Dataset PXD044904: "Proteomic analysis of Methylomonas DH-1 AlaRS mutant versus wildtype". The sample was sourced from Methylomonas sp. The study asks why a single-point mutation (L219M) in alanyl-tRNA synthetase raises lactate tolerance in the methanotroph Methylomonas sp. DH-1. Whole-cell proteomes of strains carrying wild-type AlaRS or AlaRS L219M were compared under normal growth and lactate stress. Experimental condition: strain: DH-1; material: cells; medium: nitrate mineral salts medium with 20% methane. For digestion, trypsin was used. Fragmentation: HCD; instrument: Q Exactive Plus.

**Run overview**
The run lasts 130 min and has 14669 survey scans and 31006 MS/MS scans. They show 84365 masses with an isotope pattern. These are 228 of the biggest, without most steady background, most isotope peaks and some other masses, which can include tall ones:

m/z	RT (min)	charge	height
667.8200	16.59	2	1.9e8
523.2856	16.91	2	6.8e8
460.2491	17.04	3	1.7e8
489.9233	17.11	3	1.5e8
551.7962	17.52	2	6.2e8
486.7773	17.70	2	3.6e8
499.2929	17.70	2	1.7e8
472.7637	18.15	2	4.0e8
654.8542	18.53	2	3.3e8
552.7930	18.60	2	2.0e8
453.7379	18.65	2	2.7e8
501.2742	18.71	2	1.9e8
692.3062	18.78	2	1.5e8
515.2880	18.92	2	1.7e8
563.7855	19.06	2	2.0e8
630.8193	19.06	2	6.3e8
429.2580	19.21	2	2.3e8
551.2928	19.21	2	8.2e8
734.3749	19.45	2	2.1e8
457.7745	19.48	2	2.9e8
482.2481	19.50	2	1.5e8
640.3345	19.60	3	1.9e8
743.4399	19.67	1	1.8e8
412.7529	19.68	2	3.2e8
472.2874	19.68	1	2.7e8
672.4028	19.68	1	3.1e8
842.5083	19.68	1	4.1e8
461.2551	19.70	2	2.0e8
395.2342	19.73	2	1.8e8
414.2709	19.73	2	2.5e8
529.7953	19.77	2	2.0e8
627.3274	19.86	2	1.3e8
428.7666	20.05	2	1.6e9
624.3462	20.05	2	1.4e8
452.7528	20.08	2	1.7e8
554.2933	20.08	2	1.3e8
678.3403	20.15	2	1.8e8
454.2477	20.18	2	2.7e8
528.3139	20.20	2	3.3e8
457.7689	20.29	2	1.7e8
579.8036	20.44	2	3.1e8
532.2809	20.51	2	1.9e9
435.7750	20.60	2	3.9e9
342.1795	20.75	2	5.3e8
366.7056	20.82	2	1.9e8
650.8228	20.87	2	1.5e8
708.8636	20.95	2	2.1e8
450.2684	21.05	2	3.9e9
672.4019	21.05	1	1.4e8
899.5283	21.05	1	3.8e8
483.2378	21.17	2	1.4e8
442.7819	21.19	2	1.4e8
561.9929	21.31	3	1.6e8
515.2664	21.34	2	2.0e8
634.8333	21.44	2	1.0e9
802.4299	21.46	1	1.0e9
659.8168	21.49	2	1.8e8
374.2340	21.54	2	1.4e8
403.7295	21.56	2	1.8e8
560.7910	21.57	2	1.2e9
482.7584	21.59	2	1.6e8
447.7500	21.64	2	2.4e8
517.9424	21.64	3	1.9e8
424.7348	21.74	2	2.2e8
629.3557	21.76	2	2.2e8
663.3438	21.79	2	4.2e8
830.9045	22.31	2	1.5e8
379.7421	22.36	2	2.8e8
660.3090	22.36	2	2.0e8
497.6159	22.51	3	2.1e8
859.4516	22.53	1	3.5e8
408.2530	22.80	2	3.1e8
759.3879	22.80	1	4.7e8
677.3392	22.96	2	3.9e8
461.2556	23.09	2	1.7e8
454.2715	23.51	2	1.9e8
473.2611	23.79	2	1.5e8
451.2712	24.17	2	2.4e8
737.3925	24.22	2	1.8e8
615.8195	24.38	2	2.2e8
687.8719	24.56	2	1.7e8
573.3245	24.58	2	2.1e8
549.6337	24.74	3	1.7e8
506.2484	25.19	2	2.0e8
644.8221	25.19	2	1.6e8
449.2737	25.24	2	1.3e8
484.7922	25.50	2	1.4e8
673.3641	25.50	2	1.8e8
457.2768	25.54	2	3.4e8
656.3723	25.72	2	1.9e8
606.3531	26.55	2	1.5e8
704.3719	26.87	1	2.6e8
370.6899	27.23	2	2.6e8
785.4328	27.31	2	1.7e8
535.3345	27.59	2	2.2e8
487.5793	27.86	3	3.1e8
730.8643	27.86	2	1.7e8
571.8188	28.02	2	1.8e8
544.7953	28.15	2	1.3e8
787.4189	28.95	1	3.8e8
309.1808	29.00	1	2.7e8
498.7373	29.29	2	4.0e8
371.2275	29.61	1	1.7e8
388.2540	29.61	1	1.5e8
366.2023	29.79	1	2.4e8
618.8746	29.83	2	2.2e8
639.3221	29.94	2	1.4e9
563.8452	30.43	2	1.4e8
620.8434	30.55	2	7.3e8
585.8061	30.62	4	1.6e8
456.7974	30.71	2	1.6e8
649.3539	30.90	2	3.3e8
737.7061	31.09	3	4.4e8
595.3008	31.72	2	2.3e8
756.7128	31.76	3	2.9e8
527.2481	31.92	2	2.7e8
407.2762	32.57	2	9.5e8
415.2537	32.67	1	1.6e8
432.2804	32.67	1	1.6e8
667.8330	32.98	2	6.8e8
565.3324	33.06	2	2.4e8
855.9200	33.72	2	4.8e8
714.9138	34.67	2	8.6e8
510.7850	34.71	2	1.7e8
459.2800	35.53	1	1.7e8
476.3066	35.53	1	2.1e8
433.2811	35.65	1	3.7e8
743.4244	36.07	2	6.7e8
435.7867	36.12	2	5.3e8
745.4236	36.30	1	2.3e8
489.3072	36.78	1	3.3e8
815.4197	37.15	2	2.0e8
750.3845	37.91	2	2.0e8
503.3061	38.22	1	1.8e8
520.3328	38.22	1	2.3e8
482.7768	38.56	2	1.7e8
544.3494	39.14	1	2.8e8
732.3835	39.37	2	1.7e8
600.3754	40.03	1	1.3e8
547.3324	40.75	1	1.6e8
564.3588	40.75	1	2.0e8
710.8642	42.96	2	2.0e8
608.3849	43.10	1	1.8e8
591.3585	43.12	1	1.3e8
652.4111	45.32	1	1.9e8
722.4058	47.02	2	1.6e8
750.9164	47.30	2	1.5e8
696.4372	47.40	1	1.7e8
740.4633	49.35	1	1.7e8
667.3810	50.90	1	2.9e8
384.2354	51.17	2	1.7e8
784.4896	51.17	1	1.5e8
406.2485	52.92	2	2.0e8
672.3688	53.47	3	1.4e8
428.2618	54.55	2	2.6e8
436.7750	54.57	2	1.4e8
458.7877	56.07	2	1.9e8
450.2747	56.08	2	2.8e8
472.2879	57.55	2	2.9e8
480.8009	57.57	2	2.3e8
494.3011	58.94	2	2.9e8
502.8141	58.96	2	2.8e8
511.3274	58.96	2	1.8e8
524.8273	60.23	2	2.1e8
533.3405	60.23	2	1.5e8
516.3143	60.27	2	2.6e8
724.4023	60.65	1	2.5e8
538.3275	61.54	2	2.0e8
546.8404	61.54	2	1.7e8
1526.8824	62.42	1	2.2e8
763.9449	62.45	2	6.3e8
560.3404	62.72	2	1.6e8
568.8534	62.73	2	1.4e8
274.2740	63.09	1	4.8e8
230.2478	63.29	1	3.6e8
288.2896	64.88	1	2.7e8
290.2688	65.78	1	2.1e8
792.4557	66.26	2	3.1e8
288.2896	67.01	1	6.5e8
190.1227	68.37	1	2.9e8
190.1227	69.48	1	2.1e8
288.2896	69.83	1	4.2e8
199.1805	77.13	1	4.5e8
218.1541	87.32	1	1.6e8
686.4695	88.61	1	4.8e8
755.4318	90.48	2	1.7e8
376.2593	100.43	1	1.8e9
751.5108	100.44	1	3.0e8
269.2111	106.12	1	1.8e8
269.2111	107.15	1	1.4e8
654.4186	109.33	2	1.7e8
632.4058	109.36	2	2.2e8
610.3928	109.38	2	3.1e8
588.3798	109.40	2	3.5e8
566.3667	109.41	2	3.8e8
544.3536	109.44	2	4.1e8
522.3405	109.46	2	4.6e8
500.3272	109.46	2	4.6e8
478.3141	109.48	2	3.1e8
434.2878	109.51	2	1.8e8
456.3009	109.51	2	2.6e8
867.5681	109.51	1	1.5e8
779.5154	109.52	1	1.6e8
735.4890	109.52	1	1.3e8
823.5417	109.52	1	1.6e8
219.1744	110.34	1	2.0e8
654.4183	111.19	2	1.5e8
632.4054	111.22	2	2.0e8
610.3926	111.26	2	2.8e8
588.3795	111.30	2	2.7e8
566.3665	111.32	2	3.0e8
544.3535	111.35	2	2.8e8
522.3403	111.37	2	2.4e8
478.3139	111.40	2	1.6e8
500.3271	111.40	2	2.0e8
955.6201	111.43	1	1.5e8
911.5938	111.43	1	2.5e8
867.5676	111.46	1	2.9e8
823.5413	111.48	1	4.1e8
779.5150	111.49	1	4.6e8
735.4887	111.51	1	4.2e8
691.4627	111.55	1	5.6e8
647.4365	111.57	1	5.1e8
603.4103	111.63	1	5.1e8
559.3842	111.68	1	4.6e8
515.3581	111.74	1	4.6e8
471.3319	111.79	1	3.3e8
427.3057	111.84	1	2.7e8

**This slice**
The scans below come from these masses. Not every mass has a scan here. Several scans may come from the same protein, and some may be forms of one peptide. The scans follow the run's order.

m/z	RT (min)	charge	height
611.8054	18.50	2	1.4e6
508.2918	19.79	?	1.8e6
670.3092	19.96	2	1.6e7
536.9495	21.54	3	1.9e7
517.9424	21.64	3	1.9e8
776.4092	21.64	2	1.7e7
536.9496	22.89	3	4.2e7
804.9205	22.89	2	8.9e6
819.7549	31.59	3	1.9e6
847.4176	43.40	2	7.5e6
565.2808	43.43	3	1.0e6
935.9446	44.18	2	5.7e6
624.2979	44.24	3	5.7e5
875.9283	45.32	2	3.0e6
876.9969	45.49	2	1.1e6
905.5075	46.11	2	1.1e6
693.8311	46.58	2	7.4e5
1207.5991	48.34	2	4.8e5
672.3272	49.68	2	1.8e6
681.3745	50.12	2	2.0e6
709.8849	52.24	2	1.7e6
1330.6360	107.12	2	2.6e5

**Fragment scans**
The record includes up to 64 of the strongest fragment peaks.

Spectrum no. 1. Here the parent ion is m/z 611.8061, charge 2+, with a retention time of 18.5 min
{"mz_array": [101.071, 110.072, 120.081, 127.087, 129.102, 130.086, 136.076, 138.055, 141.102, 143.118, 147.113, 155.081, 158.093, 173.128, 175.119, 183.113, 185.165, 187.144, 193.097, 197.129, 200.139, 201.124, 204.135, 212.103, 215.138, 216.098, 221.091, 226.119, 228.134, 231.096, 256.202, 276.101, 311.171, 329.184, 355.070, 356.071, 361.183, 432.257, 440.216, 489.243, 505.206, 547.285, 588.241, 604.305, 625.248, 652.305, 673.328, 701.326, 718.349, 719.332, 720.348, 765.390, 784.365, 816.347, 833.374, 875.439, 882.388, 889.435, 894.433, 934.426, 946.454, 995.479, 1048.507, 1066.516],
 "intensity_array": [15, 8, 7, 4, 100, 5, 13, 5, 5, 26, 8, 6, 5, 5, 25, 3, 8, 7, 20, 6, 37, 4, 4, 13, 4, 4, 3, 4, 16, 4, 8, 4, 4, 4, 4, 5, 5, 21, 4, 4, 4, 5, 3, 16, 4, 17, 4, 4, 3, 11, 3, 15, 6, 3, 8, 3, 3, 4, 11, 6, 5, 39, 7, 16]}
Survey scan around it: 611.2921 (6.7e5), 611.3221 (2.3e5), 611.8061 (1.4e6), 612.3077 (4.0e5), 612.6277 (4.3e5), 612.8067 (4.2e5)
What each peak is:
y1: 175.12
y3: 361.18
y4: 489.24
y5: 652.31
y6: 765.39
y7: 894.43
y8: 995.48
y9: 1066.52
b2: 228.13
b3: 329.18
y1-17: 158.09
b3-18: 311.17
b4-18: 440.22
a1: 129.10
a2: 200.14
int TE: 231.10
imm(Q): 101.07
imm(Y): 136.08
Possible identities: {"[Carbamidomethyl]-VATEIYQGER": "80%"}
From: Cytochrome-c peroxidase (A1507_13310, A0A177NCL6, Methylomonas koyamae), if the peptide is right

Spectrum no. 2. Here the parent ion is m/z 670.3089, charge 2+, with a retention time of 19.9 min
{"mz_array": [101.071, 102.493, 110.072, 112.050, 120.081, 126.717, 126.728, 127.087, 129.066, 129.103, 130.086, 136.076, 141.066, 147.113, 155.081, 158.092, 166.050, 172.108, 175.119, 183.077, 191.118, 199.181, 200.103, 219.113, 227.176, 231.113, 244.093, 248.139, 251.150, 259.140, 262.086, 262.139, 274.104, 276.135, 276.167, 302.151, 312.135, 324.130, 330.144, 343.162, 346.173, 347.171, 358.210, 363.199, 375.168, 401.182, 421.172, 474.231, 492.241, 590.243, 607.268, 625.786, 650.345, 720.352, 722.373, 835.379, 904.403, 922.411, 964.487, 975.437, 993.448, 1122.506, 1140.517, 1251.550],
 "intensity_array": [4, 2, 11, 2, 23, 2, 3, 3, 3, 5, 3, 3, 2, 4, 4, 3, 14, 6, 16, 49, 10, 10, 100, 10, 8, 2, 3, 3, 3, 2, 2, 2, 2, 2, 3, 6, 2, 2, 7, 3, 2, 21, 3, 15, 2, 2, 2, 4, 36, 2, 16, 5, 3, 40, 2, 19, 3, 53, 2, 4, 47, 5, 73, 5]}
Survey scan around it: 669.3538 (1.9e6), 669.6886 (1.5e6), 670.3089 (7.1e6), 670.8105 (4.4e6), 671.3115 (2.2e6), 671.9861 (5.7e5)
What each peak is:
y1: 175.12
y2: 276.17
y3: 363.20
y4: 492.24
y5: 607.27
y6: 720.35
y7: 835.38
y8: 922.41
y9: 993.45
y10: 1140.52
b2: 200.10
b3: 347.17
y1-17: 158.09
y2-17: 259.14
y3-17: 346.17
y4-18: 474.23
y5-17: 590.24
y8-18: 904.40
y9-18: 975.44
y10-18: 1122.51
y11-17: 1251.55
y11-18(2+): 625.79
b2-17: 183.08
b3-17: 330.14
b4-17: 401.18
a2: 172.11
int FA-28: 191.12
int FA: 219.11
int QF-28: 248.14
int ASD: 274.10
int QF: 276.14
int FASD: 421.17
imm(Q): 101.07
imm(F): 120.08
Possible identities: {"AQFASDLDESTR": "99%"}
From: ATP synthase subunit alpha (atpA, A0A177NJ65, Methylomonas koyamae)

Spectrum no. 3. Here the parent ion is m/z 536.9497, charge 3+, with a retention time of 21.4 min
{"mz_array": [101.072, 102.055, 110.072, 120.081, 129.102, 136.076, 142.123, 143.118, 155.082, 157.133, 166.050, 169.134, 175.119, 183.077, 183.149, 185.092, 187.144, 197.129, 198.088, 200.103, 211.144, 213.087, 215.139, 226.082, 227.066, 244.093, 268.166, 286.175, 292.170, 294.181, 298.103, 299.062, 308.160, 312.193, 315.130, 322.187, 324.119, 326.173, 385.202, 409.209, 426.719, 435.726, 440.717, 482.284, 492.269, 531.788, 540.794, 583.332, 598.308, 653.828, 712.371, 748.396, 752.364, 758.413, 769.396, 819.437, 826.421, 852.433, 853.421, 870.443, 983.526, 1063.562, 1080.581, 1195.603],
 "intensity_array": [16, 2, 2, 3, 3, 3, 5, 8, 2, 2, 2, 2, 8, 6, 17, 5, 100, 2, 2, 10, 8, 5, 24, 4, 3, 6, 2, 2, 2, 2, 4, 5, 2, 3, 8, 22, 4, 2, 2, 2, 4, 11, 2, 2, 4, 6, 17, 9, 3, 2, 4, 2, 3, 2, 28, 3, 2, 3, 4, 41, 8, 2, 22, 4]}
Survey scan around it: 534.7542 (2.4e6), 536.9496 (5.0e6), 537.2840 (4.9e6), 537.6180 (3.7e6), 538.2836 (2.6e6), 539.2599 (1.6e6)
What each peak is:
y1: 175.12
y3: 482.28
y4: 583.33
y4(2+): 292.17
y5: 712.37
y6: 769.40
y6(2+): 385.20
y7: 870.44
y7(2+): 435.73
y8: 983.53
y8(2+): 492.27
y9: 1080.58
y9(2+): 540.79
y10: 1195.60
y10(2+): 598.31
b2: 215.14
b3: 286.18
y6-17: 752.36
y7-18: 852.43
y7-17: 853.42
y7-18(2+): 426.72
y9-17: 1063.56
y9-18(2+): 531.79
y11-17(2+): 653.83
b2-18: 197.13
b3-18: 268.17
a2: 187.14
int PL-28: 183.15
int DP-28: 185.09
int AQ: 200.10
int PL: 211.14
int DP: 213.09
int QD: 244.09
int PLT-18: 294.18
int PLT: 312.19
int AQD: 315.13
int DPL: 326.17
imm(Q): 101.07
imm(E): 102.06
imm(H): 110.07
Possible identities: {"TLAQDPLTGETH[Carbamidomethyl]LR": "75%"}
From: Large ribosomal subunit protein bL32 (rpmF, A0A177LW90, Methylomonas methanica), if the peptide is right

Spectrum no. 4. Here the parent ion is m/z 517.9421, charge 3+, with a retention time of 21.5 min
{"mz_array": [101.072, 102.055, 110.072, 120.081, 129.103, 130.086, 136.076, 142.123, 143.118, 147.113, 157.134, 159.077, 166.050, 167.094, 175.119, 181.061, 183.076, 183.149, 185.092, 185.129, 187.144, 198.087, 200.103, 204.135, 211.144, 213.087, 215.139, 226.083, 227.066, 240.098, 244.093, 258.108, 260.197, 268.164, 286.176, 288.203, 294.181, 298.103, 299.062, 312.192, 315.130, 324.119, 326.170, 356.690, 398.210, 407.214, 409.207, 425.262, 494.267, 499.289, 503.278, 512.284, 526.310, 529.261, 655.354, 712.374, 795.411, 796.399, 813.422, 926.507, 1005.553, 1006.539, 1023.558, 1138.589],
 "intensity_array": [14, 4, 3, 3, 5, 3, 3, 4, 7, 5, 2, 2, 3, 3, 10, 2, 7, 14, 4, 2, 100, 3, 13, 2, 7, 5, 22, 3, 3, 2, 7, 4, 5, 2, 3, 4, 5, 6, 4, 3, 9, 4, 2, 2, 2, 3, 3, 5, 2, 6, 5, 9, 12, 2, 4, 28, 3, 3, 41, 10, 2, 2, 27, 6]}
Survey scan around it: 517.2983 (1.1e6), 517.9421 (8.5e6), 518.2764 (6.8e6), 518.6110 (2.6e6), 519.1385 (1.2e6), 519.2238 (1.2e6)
What each peak is:
y1: 175.12
y2: 288.20
y3: 425.26
y4: 526.31
y5: 655.35
y6: 712.37
y6(2+): 356.69
y7: 813.42
y7(2+): 407.21
y8: 926.51
y9: 1023.56
y9(2+): 512.28
y10: 1138.59
b2: 215.14
b3: 286.18
b5: 529.26
y7-18: 795.41
y7-17: 796.40
y7-18(2+): 398.21
y9-18: 1005.55
y9-17: 1006.54
y9-18(2+): 503.28
b3-18: 268.16
a2: 187.14
int LA-28: 157.13
int TG: 159.08
int PL-28: 183.15
int DP-28: 185.09
int LA: 185.13
int AQ: 200.10
int PL: 211.14
int DP: 213.09
int QD: 244.09
int PLT-18: 294.18
int PLT: 312.19
int AQD: 315.13
int DPL: 326.17
imm(Q): 101.07
imm(E): 102.06
imm(H): 110.07
Possible identities: {"TLAQDPLTGETHLR": "99%"}
From: Large ribosomal subunit protein bL32 (rpmF, A0A177LW90, Methylomonas methanica)

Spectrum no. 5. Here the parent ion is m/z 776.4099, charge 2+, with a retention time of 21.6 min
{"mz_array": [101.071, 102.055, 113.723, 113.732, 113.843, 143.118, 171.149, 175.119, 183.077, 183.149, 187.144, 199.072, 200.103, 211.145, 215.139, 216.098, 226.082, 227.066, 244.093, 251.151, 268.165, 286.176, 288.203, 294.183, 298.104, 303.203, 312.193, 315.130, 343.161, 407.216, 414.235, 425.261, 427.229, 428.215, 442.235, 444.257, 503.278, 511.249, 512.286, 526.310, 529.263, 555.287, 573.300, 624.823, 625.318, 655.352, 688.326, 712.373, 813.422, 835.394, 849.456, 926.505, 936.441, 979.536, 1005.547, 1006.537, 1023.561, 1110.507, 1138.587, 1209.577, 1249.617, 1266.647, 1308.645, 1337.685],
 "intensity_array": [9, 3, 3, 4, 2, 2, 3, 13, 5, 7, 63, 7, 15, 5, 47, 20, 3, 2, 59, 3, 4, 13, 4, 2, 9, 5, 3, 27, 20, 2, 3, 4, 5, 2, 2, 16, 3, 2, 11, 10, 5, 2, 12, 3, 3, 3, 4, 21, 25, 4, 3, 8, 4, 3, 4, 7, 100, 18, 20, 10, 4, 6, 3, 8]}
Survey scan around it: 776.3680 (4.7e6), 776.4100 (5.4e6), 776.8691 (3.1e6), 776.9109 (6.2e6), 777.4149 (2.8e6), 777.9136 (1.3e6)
The same neutral mass as scan 4, in a different charge state and at about the same time. The peaks in common include scan 4's y5, y6, y7, y7(2+), y8, y9, y9(2+) and y10.
What each peak is:
y1: 175.12
y2: 288.20
y3: 425.26
y4: 526.31
y5: 655.35
y6: 712.37
y7: 813.42
y7(2+): 407.22
y8: 926.51
y9: 1023.56
y9(2+): 512.29
y10: 1138.59
y11: 1266.65
y12: 1337.69
b2: 215.14
b3: 286.18
b4: 414.24
b5: 529.26
y9-18: 1005.55
y9-17: 1006.54
y9-18(2+): 503.28
y11-17: 1249.62
y11-18(2+): 624.82
y11-17(2+): 625.32
b3-18: 268.17
b5-18: 511.25
a2: 187.14
int PL-28: 183.15
int AQ: 200.10
int PL: 211.15
int QD-28: 216.10
int QD: 244.09
int HL: 251.15
int PLT-18: 294.18
int PLT: 312.19
int AQD: 315.13
int LAQD: 428.22
imm(Q): 101.07
imm(E): 102.06
Possible identities: {"TLAQDPLTGETHLR": "99%"}
From: Large ribosomal subunit protein bL32 (rpmF, A0A177LW90, Methylomonas methanica)

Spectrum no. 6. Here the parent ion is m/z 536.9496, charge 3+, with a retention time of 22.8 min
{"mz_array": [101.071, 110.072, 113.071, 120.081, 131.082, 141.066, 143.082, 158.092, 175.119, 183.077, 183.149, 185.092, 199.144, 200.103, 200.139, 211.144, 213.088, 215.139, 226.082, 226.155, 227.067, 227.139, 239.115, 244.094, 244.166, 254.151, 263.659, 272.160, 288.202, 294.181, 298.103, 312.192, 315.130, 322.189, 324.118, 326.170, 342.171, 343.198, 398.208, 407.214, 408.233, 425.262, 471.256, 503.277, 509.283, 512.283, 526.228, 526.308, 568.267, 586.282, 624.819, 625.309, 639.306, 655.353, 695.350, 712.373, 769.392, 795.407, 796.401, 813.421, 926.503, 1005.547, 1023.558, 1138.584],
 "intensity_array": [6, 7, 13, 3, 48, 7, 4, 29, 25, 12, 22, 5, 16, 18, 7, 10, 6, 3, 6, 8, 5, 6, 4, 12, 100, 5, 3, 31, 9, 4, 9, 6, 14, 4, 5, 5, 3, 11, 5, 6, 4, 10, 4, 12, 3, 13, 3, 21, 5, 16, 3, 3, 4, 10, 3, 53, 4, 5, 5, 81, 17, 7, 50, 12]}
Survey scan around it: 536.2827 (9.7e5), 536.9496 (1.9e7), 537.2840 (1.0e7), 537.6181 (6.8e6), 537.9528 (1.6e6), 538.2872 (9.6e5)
Relative to scan 5, the neutral mass is about 57.02 Da heavier. Shared peaks include scan 5's y5, y6, y7, y7(2+), y8, y9, y9(2+) and y10. Moved by the same mass: that scan's b2 to 272.16, b3 to 343.20, b4 to 471.26, b5 to 586.28.
What each peak is:
y1: 175.12
y2: 288.20
y3: 425.26
y4: 526.31
y4(2+): 263.66
y5: 655.35
y6: 712.37
y7: 813.42
y7(2+): 407.21
y8: 926.50
y9: 1023.56
y9(2+): 512.28
y10: 1138.58
b2: 272.16
b3: 343.20
b4: 471.26
b5: 586.28
y1-17: 158.09
y3-17: 408.23
y4-17: 509.28
y6-17: 695.35
y7-18: 795.41
y7-17: 796.40
y7-18(2+): 398.21
y9-18: 1005.55
y9-18(2+): 503.28
y11-18(2+): 624.82
y11-17(2+): 625.31
b2-18: 254.15
b5-18: 568.27
a1: 131.08
a2: 244.17
int PL-28: 183.15
int DP-28: 185.09
int AQ: 200.10
int PL: 211.14
int DP: 213.09
int LT: 215.14
int TH: 239.12
int QD: 244.09
int PLT-18: 294.18
int PLT: 312.19
int AQD: 315.13
int DPL: 326.17
imm(Q): 101.07
imm(H): 110.07
Possible identities: {"[Carbamidomethyl]-TLAQDPLTGETHLR": "75%"}
From: Large ribosomal subunit protein bL32 (rpmF, A0A177LW90, Methylomonas methanica), if the peptide is right

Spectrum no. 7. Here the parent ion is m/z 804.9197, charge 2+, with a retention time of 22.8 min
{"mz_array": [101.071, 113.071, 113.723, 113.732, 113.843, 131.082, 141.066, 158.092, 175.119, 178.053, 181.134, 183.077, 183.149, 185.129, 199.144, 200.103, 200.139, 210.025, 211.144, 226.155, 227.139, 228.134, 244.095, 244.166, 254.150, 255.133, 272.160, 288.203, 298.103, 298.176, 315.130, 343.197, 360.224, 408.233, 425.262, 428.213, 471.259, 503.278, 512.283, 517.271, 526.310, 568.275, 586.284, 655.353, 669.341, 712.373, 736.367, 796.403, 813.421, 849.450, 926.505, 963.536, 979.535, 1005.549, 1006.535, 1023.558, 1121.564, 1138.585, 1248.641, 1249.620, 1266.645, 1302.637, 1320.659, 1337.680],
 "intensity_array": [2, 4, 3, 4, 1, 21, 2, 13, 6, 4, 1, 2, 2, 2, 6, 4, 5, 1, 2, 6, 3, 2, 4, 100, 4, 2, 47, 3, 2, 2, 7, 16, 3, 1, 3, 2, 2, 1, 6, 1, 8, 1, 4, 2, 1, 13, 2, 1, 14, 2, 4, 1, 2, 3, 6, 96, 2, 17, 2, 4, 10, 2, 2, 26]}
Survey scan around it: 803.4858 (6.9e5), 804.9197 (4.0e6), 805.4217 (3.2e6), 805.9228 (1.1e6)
Relative to scan 5, this peptide measures about 57.02 Da heavier. Shared peaks include that scan's y6, y7, y8, y9, y9(2+), y10, y11 and y12. Moved by the same mass: that scan's b2 to 272.16, b3 to 343.20, b4 to 471.26, b5 to 586.28.
What each peak is:
y1: 175.12
y2: 288.20
y3: 425.26
y4: 526.31
y5: 655.35
y6: 712.37
y7: 813.42
y8: 926.51
y9: 1023.56
y9(2+): 512.28
y10: 1138.59
y11: 1266.65
y12: 1337.68
y12(2+): 669.34
b2: 272.16
b3: 343.20
b4: 471.26
b5: 586.28
y1-17: 158.09
y3-17: 408.23
y9-18: 1005.55
y9-17: 1006.54
y9-18(2+): 503.28
y10-17: 1121.56
y11-18: 1248.64
y11-17: 1249.62
y12-17: 1320.66
b2-18: 254.15
b5-18: 568.28
a1: 131.08
a2: 244.17
precursor-17(2+): 796.40
int PL-28: 183.15
int LA: 185.13
int AQ: 200.10
int PL: 211.14
int QD: 244.10
int AQD: 315.13
int LAQD: 428.21
imm(Q): 101.07
Possible identities: {"[Carbamidomethyl]-TLAQDPLTGETHLR": "70%"}
From: Large ribosomal subunit protein bL32 (rpmF, A0A177LW90, Methylomonas methanica), if the peptide is right

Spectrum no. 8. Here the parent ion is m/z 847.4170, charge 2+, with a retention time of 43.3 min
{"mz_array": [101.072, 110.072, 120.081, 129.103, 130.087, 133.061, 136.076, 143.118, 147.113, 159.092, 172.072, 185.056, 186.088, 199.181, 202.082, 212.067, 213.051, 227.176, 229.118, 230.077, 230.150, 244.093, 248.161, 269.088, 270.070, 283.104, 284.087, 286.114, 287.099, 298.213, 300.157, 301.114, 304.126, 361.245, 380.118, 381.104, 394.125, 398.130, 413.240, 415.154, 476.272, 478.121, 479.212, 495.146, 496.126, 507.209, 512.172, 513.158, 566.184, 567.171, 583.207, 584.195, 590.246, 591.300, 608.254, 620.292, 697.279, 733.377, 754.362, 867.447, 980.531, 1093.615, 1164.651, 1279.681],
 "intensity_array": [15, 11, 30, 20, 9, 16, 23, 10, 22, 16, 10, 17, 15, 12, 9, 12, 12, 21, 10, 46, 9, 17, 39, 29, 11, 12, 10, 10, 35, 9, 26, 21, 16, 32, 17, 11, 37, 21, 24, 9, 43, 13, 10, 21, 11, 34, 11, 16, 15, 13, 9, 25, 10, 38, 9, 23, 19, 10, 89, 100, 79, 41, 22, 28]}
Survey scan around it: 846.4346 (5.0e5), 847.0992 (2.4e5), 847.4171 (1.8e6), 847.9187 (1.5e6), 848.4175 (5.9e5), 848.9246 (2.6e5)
What each peak is:
y1: 147.11
y2: 248.16
y3: 361.25
y4: 476.27
y5: 591.30
y6: 754.36
y7: 867.45
y8: 980.53
y9: 1093.62
y10: 1164.65
y11: 1279.68
b2: 230.08
b3: 287.10
b4: 415.15
y1-18: 129.10
y1-17: 130.09
y2-18: 230.15
b2-18: 212.07
b2-17: 213.05
b3-18: 269.09
b3-17: 270.07
b4-17: 398.13
b5-18: 512.17
b5-17: 513.16
b6-18: 583.21
b6-17: 584.20
b7-17: 697.28
a2: 202.08
int NG: 172.07
int GQ: 186.09
int LI-28: 199.18
int LI: 227.18
int DL: 229.12
int QD: 244.09
int ALI: 298.21
int DAL: 300.16
int GQD: 301.11
int YDD: 394.13
int DALI: 413.24
int IYDD: 507.21
imm(Q): 101.07
imm(Y): 136.08
Possible identities: {"DNGQDALIIYDDLTK": "99%"}
From: ATP synthase subunit alpha (atpA, A0A177NJ65, Methylomonas koyamae)

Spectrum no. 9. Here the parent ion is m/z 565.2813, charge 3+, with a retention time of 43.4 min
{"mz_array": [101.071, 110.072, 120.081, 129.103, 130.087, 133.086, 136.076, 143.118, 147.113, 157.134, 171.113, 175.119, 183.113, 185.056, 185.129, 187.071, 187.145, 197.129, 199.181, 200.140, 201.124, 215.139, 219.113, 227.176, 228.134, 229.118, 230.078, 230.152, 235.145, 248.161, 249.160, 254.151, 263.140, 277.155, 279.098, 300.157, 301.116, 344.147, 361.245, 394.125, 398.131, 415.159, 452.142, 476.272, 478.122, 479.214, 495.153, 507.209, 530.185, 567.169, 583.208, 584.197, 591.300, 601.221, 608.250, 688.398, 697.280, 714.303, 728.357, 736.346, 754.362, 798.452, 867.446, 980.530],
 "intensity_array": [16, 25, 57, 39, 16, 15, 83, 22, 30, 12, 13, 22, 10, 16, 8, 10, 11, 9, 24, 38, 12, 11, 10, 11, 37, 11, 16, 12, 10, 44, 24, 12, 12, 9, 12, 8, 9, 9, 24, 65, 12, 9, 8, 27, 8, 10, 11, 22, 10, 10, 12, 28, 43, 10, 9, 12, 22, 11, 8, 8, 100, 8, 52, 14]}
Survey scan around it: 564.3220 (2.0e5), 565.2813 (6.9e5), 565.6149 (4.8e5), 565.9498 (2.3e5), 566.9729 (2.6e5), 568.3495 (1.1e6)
The same neutral mass as scan 8, in a different charge state and at about the same time. Shared peaks include that scan's y1, y2, y3, y4, y5, y6, y7 and y8.
What each peak is:
y1: 147.11
y2: 248.16
y3: 361.25
y4: 476.27
y5: 591.30
y6: 754.36
y7: 867.45
y8: 980.53
b2: 230.08
b4: 415.16
b5: 530.19
b6: 601.22
b7: 714.30
y1-18: 129.10
y1-17: 130.09
y2-18: 230.15
y6-18: 736.35
b4-17: 398.13
b6-18: 583.21
b6-17: 584.20
b7-17: 697.28
int AL-28: 157.13
int AL: 185.13
int DA: 187.07
int LT-28: 187.15
int LT-18: 197.13
int LI-28: 199.18
int DL-28: 201.12
int LT: 215.14
int LI: 227.18
int DL: 229.12
int IY-28: 249.16
int IY: 277.16
int YD: 279.10
int DAL: 300.16
int GQD: 301.12
int DDL: 344.15
int YDD: 394.13
int IYDD: 507.21
imm(Q): 101.07
imm(Y): 136.08
Possible identities: {"DNGQDALIIYDDLTK": "99%"}
From: ATP synthase subunit alpha (atpA, A0A177NJ65, Methylomonas koyamae)

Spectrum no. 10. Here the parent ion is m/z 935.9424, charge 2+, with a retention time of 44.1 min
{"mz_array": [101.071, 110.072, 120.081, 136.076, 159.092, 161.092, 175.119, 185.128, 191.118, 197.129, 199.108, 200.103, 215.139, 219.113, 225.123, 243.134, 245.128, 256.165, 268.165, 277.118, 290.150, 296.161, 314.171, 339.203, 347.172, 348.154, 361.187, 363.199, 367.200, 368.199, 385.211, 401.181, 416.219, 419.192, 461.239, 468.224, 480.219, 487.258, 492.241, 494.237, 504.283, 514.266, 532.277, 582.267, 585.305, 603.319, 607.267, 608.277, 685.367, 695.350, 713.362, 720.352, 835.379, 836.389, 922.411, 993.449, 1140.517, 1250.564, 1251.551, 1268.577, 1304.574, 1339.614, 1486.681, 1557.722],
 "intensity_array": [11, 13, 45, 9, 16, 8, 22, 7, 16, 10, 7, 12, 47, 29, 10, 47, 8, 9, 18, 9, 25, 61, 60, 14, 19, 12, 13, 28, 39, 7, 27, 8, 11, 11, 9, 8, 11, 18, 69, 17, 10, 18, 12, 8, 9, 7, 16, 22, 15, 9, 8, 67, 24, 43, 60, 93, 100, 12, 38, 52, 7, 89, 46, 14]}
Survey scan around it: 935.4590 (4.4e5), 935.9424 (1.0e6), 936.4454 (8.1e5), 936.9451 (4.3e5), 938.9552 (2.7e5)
Against scan 2, the neutral mass is about 531.27 Da heavier. The peaks in common include scan 2's y3, y4, y5, y6, y7, y8, y9 and y10.
What each peak is:
y1: 175.12
y3: 363.20
y4: 492.24
y5: 607.27
y6: 720.35
y7: 835.38
y8: 922.41
y9: 993.45
y10: 1140.52
y11: 1268.58
y12: 1339.61
y13: 1486.68
y14: 1557.72
b2: 243.13
b3: 314.17
b4: 385.21
b5: 532.28
b6: 603.32
y11-18: 1250.56
y11-17: 1251.55
b2-18: 225.12
b3-18: 296.16
b4-18: 367.20
b5-18: 514.27
b6-18: 585.31
b7-18: 713.36
a2: 215.14
a5: 504.28
int LA: 185.13
int AF-28: 191.12
int AQ: 200.10
int AF: 219.11
int LAA: 256.17
int AAF: 290.15
int FAQ: 347.17
int AAFA: 361.19
int FAQF: 494.24
imm(Q): 101.07
imm(F): 120.08
Possible identities: {"ELAAFAQFASDLDESTR": "99%"}
From: ATP synthase subunit alpha (atpA, A0A177NJ65, Methylomonas koyamae)

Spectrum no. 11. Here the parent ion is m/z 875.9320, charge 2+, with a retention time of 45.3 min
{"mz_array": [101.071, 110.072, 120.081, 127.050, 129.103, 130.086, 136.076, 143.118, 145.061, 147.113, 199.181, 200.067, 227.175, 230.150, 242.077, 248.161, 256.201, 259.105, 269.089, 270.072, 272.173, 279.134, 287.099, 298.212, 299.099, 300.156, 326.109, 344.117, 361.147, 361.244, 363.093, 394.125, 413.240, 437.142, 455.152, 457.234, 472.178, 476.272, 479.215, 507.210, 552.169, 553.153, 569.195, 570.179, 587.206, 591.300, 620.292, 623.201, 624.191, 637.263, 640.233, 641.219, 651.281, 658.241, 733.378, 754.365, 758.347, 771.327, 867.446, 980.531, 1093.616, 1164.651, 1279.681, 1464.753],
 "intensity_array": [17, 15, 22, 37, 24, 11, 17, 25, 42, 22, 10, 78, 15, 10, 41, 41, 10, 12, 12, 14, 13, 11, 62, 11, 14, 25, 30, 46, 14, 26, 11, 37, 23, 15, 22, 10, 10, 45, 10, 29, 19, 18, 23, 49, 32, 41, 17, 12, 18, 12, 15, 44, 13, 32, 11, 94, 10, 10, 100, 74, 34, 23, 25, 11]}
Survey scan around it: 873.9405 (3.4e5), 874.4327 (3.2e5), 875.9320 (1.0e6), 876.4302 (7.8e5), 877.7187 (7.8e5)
Relative to scan 9, the neutral mass is about 57.03 Da heavier. The peaks in common include that scan's y1, y2, y3, y4, y5, y6, y7 and y8. Shifted by that mass: that scan's b2 to 287.10, b4 to 472.18, b5 to 587.21, b6 to 658.24, b7 to 771.33.
What each peak is:
y1: 147.11
y2: 248.16
y3: 361.24
y4: 476.27
y5: 591.30
y6: 754.37
y7: 867.45
y8: 980.53
y9: 1093.62
y10: 1164.65
y11: 1279.68
y13: 1464.75
b2: 287.10
b3: 344.12
b4: 472.18
b5: 587.21
b6: 658.24
b7: 771.33
y1-18: 129.10
y1-17: 130.09
y2-18: 230.15
b2-18: 269.09
b2-17: 270.07
b3-18: 326.11
b4-17: 455.15
b5-18: 569.20
b5-17: 570.18
b6-18: 640.23
b6-17: 641.22
a1: 145.06
a2: 259.11
int LI-28: 199.18
int LI: 227.18
int ALI: 298.21
int DAL: 300.16
int YDD: 394.13
int DALI: 413.24
int IYDD: 507.21
imm(Q): 101.07
imm(Y): 136.08
Possible identities: {"D[Carbamidomethyl]NGQDALIIYDDLTK": "50%"}
From: ATP synthase subunit alpha (atpA, A0A177NJ65, Methylomonas koyamae), if the peptide is right

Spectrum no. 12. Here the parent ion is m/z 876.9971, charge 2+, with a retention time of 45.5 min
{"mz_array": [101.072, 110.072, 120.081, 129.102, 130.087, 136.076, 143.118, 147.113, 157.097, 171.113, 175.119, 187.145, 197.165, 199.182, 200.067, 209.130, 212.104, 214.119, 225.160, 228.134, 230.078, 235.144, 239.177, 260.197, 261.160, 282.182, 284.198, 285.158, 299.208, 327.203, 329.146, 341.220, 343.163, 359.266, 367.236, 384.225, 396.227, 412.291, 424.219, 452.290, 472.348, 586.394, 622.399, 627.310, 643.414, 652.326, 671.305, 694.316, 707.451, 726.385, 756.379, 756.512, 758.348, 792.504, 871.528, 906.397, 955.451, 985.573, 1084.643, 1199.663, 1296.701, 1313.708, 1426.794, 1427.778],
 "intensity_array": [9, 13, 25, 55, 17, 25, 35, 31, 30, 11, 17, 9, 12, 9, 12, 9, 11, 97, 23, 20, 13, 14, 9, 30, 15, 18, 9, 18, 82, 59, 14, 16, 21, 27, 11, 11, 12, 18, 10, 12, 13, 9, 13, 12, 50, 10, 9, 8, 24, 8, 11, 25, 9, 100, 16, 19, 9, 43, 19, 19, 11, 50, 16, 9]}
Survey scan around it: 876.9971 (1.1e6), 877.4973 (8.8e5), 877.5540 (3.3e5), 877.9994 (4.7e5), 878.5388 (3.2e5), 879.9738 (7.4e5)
What each peak is:
y1: 147.11
y2: 260.20
y3: 359.27
y4: 472.35
y5: 586.39
y6: 643.41
y8: 871.53
y9: 985.57
y10: 1084.64
y11: 1199.66
y12: 1313.71
y13: 1426.79
b2: 157.10
b3: 214.12
b4: 327.20
y1-17: 130.09
b7-17: 652.33
a2: 129.10
a4: 299.21
int GL-28: 143.12
int GL: 171.11
int IN: 228.13
int ND: 230.08
int GLI: 284.20
int IGN: 285.16
int NDV: 329.15
int LIN: 341.22
int IND: 343.16
int GNIV: 384.23
Possible identities: {"GVGLINDVNDIGNIVLK": "99%"}
From: Cytochrome-c peroxidase (A1507_13310, A0A177NCL6, Methylomonas koyamae)

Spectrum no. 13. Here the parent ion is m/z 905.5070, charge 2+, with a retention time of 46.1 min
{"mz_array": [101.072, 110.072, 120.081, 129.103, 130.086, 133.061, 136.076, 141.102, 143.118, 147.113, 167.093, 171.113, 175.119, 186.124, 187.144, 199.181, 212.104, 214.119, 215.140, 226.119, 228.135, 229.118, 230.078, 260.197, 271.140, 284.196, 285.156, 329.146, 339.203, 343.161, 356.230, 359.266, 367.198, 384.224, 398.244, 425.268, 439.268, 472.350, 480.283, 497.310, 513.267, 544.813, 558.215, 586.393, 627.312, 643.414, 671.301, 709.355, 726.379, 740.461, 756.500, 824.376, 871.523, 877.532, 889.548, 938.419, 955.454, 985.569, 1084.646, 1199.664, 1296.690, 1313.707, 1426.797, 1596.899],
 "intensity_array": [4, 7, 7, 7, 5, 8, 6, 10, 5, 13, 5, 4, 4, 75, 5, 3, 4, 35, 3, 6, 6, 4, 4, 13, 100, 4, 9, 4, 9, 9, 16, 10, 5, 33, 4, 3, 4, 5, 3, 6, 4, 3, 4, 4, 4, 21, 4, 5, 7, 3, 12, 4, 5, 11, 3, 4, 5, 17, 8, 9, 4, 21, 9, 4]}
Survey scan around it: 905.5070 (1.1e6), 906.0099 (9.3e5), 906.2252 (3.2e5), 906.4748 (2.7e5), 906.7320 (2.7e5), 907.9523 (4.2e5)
Relative to scan 12, the neutral mass is about 57.02 Da heavier. The peaks in common include that scan's y5, y6, y8, y9, y10, y11, y12 and y13. Shifted by that mass: that scan's b2 to 214.12, b3 to 271.14, b4 to 384.22.
What each peak is:
y1: 147.11
y2: 260.20
y3: 359.27
y4: 472.35
y5: 586.39
y6: 643.41
y7: 756.50
y8: 871.52
y9: 985.57
y10: 1084.65
y11: 1199.66
y12: 1313.71
y13: 1426.80
y15: 1596.90
b2: 214.12
b3: 271.14
b4: 384.22
b5: 497.31
b7: 726.38
y1-18: 129.10
y1-17: 130.09
y12-17: 1296.69
b7-17: 709.36
a2: 186.12
a4: 356.23
int GL-28: 143.12
int GL: 171.11
int IN: 228.14
int DI: 229.12
int ND: 230.08
int GLI: 284.20
int IGN: 285.16
int NDV: 329.15
int IND: 343.16
Possible identities: {"[Carbamidomethyl]-GVGLINDVNDIGNIVLK": "60%"}
From: Cytochrome-c peroxidase (A1507_13310, A0A177NCL6, Methylomonas koyamae), if the peptide is right

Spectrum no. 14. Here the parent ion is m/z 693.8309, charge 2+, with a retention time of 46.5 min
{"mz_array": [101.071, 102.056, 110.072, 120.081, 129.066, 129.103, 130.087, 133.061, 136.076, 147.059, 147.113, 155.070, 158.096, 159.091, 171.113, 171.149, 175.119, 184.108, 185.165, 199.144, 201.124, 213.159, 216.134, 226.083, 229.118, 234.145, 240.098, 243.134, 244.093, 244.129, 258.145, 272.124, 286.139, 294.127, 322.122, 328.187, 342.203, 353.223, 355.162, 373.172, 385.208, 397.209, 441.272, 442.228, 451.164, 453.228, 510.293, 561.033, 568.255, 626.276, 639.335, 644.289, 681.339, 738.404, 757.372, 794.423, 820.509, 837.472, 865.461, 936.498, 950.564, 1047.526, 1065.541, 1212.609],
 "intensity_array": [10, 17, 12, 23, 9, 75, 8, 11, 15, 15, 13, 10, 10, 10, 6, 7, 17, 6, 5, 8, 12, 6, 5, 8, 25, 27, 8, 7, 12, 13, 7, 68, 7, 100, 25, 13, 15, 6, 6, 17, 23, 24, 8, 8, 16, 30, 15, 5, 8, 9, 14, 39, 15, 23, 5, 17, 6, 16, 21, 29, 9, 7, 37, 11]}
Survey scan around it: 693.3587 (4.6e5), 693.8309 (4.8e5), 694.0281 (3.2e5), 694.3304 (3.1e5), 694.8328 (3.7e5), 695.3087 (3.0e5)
What each peak is:
y1: 175.12
y3: 453.23
y4: 568.26
y5: 681.34
y6: 794.42
y7: 865.46
y8: 936.50
y9: 1065.54
y10: 1212.61
b2: 322.12
b3: 451.16
y9-18: 1047.53
a1: 147.06
a2: 294.13
int EAA: 272.12
int LLD: 342.20
int EAAL: 385.21
imm(E): 102.06
imm(F): 120.08
Possible identities: {"[Carbamyl]-MFEAALLDFMR": "85%"}
From: ATP synthase subunit alpha (atpA, A0A177NJ65, Methylomonas koyamae)

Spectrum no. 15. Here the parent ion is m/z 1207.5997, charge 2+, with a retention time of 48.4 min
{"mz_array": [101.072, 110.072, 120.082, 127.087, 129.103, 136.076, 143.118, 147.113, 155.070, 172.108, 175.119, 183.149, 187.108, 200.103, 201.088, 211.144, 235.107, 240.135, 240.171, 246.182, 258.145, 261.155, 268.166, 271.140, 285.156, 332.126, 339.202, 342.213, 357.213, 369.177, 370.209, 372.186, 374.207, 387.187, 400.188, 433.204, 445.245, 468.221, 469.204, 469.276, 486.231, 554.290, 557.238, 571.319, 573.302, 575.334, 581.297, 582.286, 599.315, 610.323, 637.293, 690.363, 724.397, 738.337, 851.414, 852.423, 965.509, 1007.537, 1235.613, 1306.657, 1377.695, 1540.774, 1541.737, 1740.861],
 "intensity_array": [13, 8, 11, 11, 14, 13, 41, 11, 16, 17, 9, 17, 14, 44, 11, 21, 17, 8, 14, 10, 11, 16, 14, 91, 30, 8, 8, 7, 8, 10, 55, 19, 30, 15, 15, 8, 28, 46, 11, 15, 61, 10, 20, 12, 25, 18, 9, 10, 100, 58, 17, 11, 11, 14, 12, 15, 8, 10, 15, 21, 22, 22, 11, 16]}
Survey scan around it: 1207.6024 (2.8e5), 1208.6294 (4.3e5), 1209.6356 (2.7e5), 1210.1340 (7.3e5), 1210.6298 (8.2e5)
What each peak is:
y1: 147.11
y2: 246.18
y5: 575.33
y6: 690.36
y9: 1007.54
y11: 1235.61
y12: 1306.66
y13: 1377.70
y14: 1540.77
y16: 1740.86
b2: 187.11
b3: 258.15
b4: 387.19
y1-18: 129.10
y3-18: 357.21
b3-18: 240.14
b4-18: 369.18
b6-18: 557.24
int AEM: 332.13
int GFLD: 433.20
imm(F): 120.08
imm(Y): 136.08
Possible identities: {"SVAEMGVSLYAANNGFLDSLEVK": "99%"}
From: ATP synthase subunit alpha (atpA, A0A177NJ65, Methylomonas koyamae)

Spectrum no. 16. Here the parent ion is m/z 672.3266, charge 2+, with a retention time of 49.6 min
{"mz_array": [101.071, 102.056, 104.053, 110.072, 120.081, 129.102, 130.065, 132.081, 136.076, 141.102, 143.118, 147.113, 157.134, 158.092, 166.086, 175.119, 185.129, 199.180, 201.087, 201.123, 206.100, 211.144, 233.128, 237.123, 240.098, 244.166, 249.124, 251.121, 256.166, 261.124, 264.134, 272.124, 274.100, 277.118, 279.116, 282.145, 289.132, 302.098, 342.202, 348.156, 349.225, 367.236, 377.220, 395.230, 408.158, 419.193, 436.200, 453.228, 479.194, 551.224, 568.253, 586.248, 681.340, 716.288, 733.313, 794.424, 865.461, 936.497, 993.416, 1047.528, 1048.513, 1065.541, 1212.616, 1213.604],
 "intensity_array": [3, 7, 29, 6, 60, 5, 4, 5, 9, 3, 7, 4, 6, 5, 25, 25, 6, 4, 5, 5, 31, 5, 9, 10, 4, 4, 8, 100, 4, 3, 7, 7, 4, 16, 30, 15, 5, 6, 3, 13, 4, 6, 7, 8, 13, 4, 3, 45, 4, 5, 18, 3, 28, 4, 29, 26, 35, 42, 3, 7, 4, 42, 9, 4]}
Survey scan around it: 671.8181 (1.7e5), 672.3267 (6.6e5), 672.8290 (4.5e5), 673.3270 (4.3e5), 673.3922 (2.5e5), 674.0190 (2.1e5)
Relative to scan 14, this peptide measures about 43.01 Da lighter. Shared peaks include that scan's y3, y4, y5, y6, y7, y8, y9 and y10. Moved by the same mass: scan 14's b2 to 279.12, b3 to 408.16.
What each peak is:
y1: 175.12
y3: 453.23
y4: 568.25
y5: 681.34
y6: 794.42
y7: 865.46
y8: 936.50
y9: 1065.54
y10: 1212.62
b2: 279.12
b3: 408.16
b4: 479.19
y1-17: 158.09
y2-17: 289.13
y3-17: 436.20
y4-17: 551.22
y9-18: 1047.53
y9-17: 1048.51
a2: 251.12
int AL-28: 157.13
int AL: 185.13
int EA: 201.09
int FE-28: 249.12
int AAL: 256.17
int EAA: 272.12
int FE: 277.12
int LLD: 342.20
int FEA: 348.16
int FEAA: 419.19
imm(E): 102.06
imm(M): 104.05
imm(F): 120.08
Possible identities: {"MFEAALLDFMR": "99%"}
From: ATP synthase subunit alpha (atpA, A0A177NJ65, Methylomonas koyamae)

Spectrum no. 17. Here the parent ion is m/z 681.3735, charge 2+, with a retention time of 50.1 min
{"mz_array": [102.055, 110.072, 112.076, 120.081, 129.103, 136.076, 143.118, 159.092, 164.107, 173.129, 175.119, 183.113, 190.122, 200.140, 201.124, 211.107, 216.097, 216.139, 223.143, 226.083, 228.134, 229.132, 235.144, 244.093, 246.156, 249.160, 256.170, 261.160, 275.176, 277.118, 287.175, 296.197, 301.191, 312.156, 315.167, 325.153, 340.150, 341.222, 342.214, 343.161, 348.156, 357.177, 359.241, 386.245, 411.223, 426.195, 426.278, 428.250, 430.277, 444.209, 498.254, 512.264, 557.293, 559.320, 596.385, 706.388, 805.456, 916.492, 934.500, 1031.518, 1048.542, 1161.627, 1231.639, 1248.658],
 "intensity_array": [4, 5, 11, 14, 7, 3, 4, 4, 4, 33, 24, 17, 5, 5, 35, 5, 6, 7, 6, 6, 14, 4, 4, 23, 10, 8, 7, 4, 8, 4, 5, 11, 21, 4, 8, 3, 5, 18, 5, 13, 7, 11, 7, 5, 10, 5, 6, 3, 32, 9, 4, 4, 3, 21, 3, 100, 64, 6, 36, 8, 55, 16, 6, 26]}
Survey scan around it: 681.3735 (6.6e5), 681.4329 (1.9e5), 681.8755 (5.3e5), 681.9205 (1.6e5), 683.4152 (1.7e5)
What each peak is:
y1: 175.12
y2: 246.16
y3: 359.24
y4: 430.28
y5: 559.32
y6: 706.39
y7: 805.46
y8: 934.50
y9: 1048.54
y10: 1161.63
y11: 1248.66
b2: 201.12
b4: 428.25
b5: 557.29
y2-17: 229.13
y3-17: 342.21
y8-18: 916.49
y9-17: 1031.52
y11-17: 1231.64
b2-18: 183.11
b3-18: 296.20
b4-17: 411.22
a2: 173.13
int LN-28: 200.14
int NE-28: 216.10
int NE-18: 226.08
int LN: 228.13
int NE: 244.09
int FE: 277.12
int SLN: 315.17
int NEV-18: 325.15
int NEV: 343.16
int FEA: 348.16
int LNE: 357.18
int SLNE: 444.21
imm(E): 102.06
imm(F): 120.08
Possible identities: {"ISLNEVFEALAR": "99%"}
From: Cytochrome-c peroxidase (A1507_13310, A0A177NCL6, Methylomonas koyamae)

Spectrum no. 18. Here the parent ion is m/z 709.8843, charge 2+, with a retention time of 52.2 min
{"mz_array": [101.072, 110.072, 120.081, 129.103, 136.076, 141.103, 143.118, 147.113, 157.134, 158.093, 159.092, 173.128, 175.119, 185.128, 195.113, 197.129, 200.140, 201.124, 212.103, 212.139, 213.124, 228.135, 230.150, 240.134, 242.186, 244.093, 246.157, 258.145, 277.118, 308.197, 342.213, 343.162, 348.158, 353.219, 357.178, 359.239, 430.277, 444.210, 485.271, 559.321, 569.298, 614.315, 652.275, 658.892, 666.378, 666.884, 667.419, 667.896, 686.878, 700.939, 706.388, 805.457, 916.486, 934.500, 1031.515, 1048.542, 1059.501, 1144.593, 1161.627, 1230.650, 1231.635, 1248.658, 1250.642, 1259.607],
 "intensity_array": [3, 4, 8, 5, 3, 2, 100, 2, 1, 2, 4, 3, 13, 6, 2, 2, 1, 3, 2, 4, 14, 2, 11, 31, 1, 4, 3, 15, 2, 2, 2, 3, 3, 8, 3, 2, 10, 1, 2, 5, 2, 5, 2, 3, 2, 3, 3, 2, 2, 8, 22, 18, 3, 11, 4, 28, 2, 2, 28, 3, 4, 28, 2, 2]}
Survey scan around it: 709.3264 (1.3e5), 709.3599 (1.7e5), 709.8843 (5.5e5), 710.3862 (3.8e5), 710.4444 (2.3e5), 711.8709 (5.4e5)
Compared with scan 17, the neutral mass is about 57.02 Da heavier. Recurring here: that scan's y4, y5, y6, y7, y8, y9, y10 and y11. Moved by the same mass: scan 17's b2 to 258.15, b4 to 485.27, b5 to 614.32.
What each peak is:
y1: 175.12
y2: 246.16
y3: 359.24
y4: 430.28
y5: 559.32
y6: 706.39
y7: 805.46
y8: 934.50
y9: 1048.54
y10: 1161.63
y11: 1248.66
b2: 258.15
b4: 485.27
b5: 614.32
y1-17: 158.09
y3-17: 342.21
y8-18: 916.49
y9-17: 1031.52
y10-17: 1144.59
y11-18: 1230.65
y11-17: 1231.64
b2-18: 240.13
b3-18: 353.22
a1: 143.12
a2: 230.15
int AL-28: 157.13
int SL-28: 173.13
int AL: 185.13
int LN-28: 200.14
int SL: 201.12
int LN: 228.14
int NE: 244.09
int FE: 277.12
int NEV: 343.16
int FEA: 348.16
int LNE: 357.18
int SLNE: 444.21
imm(F): 120.08
Possible identities: {"[Carbamidomethyl]-ISLNEVFEALAR": "80%"}
From: Cytochrome-c peroxidase (A1507_13310, A0A177NCL6, Methylomonas koyamae), if the peptide is right

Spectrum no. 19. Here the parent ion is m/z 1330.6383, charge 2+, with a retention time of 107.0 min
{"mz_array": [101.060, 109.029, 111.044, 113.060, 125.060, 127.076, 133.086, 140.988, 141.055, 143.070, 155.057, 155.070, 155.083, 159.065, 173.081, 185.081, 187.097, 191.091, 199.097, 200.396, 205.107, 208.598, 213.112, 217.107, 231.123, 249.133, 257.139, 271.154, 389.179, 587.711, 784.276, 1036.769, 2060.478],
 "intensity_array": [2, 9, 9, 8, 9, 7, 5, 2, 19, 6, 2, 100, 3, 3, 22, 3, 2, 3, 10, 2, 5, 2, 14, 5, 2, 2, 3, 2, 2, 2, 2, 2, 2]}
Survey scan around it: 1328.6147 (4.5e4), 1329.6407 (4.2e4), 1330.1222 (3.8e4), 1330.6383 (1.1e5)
What each peak is: nothing assigned
Possible identities: no reliable match

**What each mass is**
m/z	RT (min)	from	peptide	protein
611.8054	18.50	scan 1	[Carbamidomethyl]-VATEIYQGER (uncertain)	Cytochrome-c peroxidase (A0A177NCL6), if the peptide is right
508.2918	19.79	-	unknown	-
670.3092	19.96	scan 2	AQFASDLDESTR	atpA
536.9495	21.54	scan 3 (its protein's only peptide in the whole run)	TLAQDPLTGETH[Carbamidomethyl]LR (uncertain)	rpmF, if the peptide is right (rests on one peptide)
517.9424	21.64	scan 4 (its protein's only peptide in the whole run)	TLAQDPLTGETHLR	rpmF (rests on one peptide)
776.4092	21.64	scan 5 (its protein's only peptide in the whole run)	TLAQDPLTGETHLR	rpmF (rests on one peptide)
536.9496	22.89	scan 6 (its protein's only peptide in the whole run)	[Carbamidomethyl]-TLAQDPLTGETHLR (uncertain)	rpmF, if the peptide is right (rests on one peptide)
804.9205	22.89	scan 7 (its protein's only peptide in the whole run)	[Carbamidomethyl]-TLAQDPLTGETHLR (uncertain)	rpmF, if the peptide is right (rests on one peptide)
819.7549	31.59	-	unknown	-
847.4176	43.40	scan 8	DNGQDALIIYDDLTK	atpA
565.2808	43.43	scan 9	DNGQDALIIYDDLTK	atpA
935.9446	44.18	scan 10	ELAAFAQFASDLDESTR	atpA
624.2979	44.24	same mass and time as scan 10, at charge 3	ELAAFAQFASDLDESTR	atpA
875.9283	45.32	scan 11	D[Carbamidomethyl]NGQDALIIYDDLTK (uncertain)	atpA, if the peptide is right
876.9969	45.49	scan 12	GVGLINDVNDIGNIVLK	Cytochrome-c peroxidase (A0A177NCL6)
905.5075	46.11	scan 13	[Carbamidomethyl]-GVGLINDVNDIGNIVLK (uncertain)	Cytochrome-c peroxidase (A0A177NCL6), if the peptide is right
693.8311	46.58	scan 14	[Carbamyl]-MFEAALLDFMR	atpA
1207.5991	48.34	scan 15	SVAEMGVSLYAANNGFLDSLEVK	atpA
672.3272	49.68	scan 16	MFEAALLDFMR	atpA
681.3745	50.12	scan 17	ISLNEVFEALAR	Cytochrome-c peroxidase (A0A177NCL6)
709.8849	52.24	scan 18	[Carbamidomethyl]-ISLNEVFEALAR (uncertain)	Cytochrome-c peroxidase (A0A177NCL6), if the peptide is right
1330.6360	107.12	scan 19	unknown	-

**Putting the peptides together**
- Scans 2, 8, 9, 10, 14, 15 and 16: 5 peptides of ATP synthase subunit alpha (atpA, A0A177NJ65, Methylomonas koyamae). These scans cover residues 251-265, 402-418, 440-462 and 466-476 of its 513 residues. Scan 11 may belong here too.
- Scans 12 and 17: 2 peptides of Cytochrome-c peroxidase (A1507_13310, A0A177NCL6, Methylomonas koyamae). These scans cover residues 207-218 and 239-255 of its 1041 residues. Scans 1, 13 and 18 may belong here too.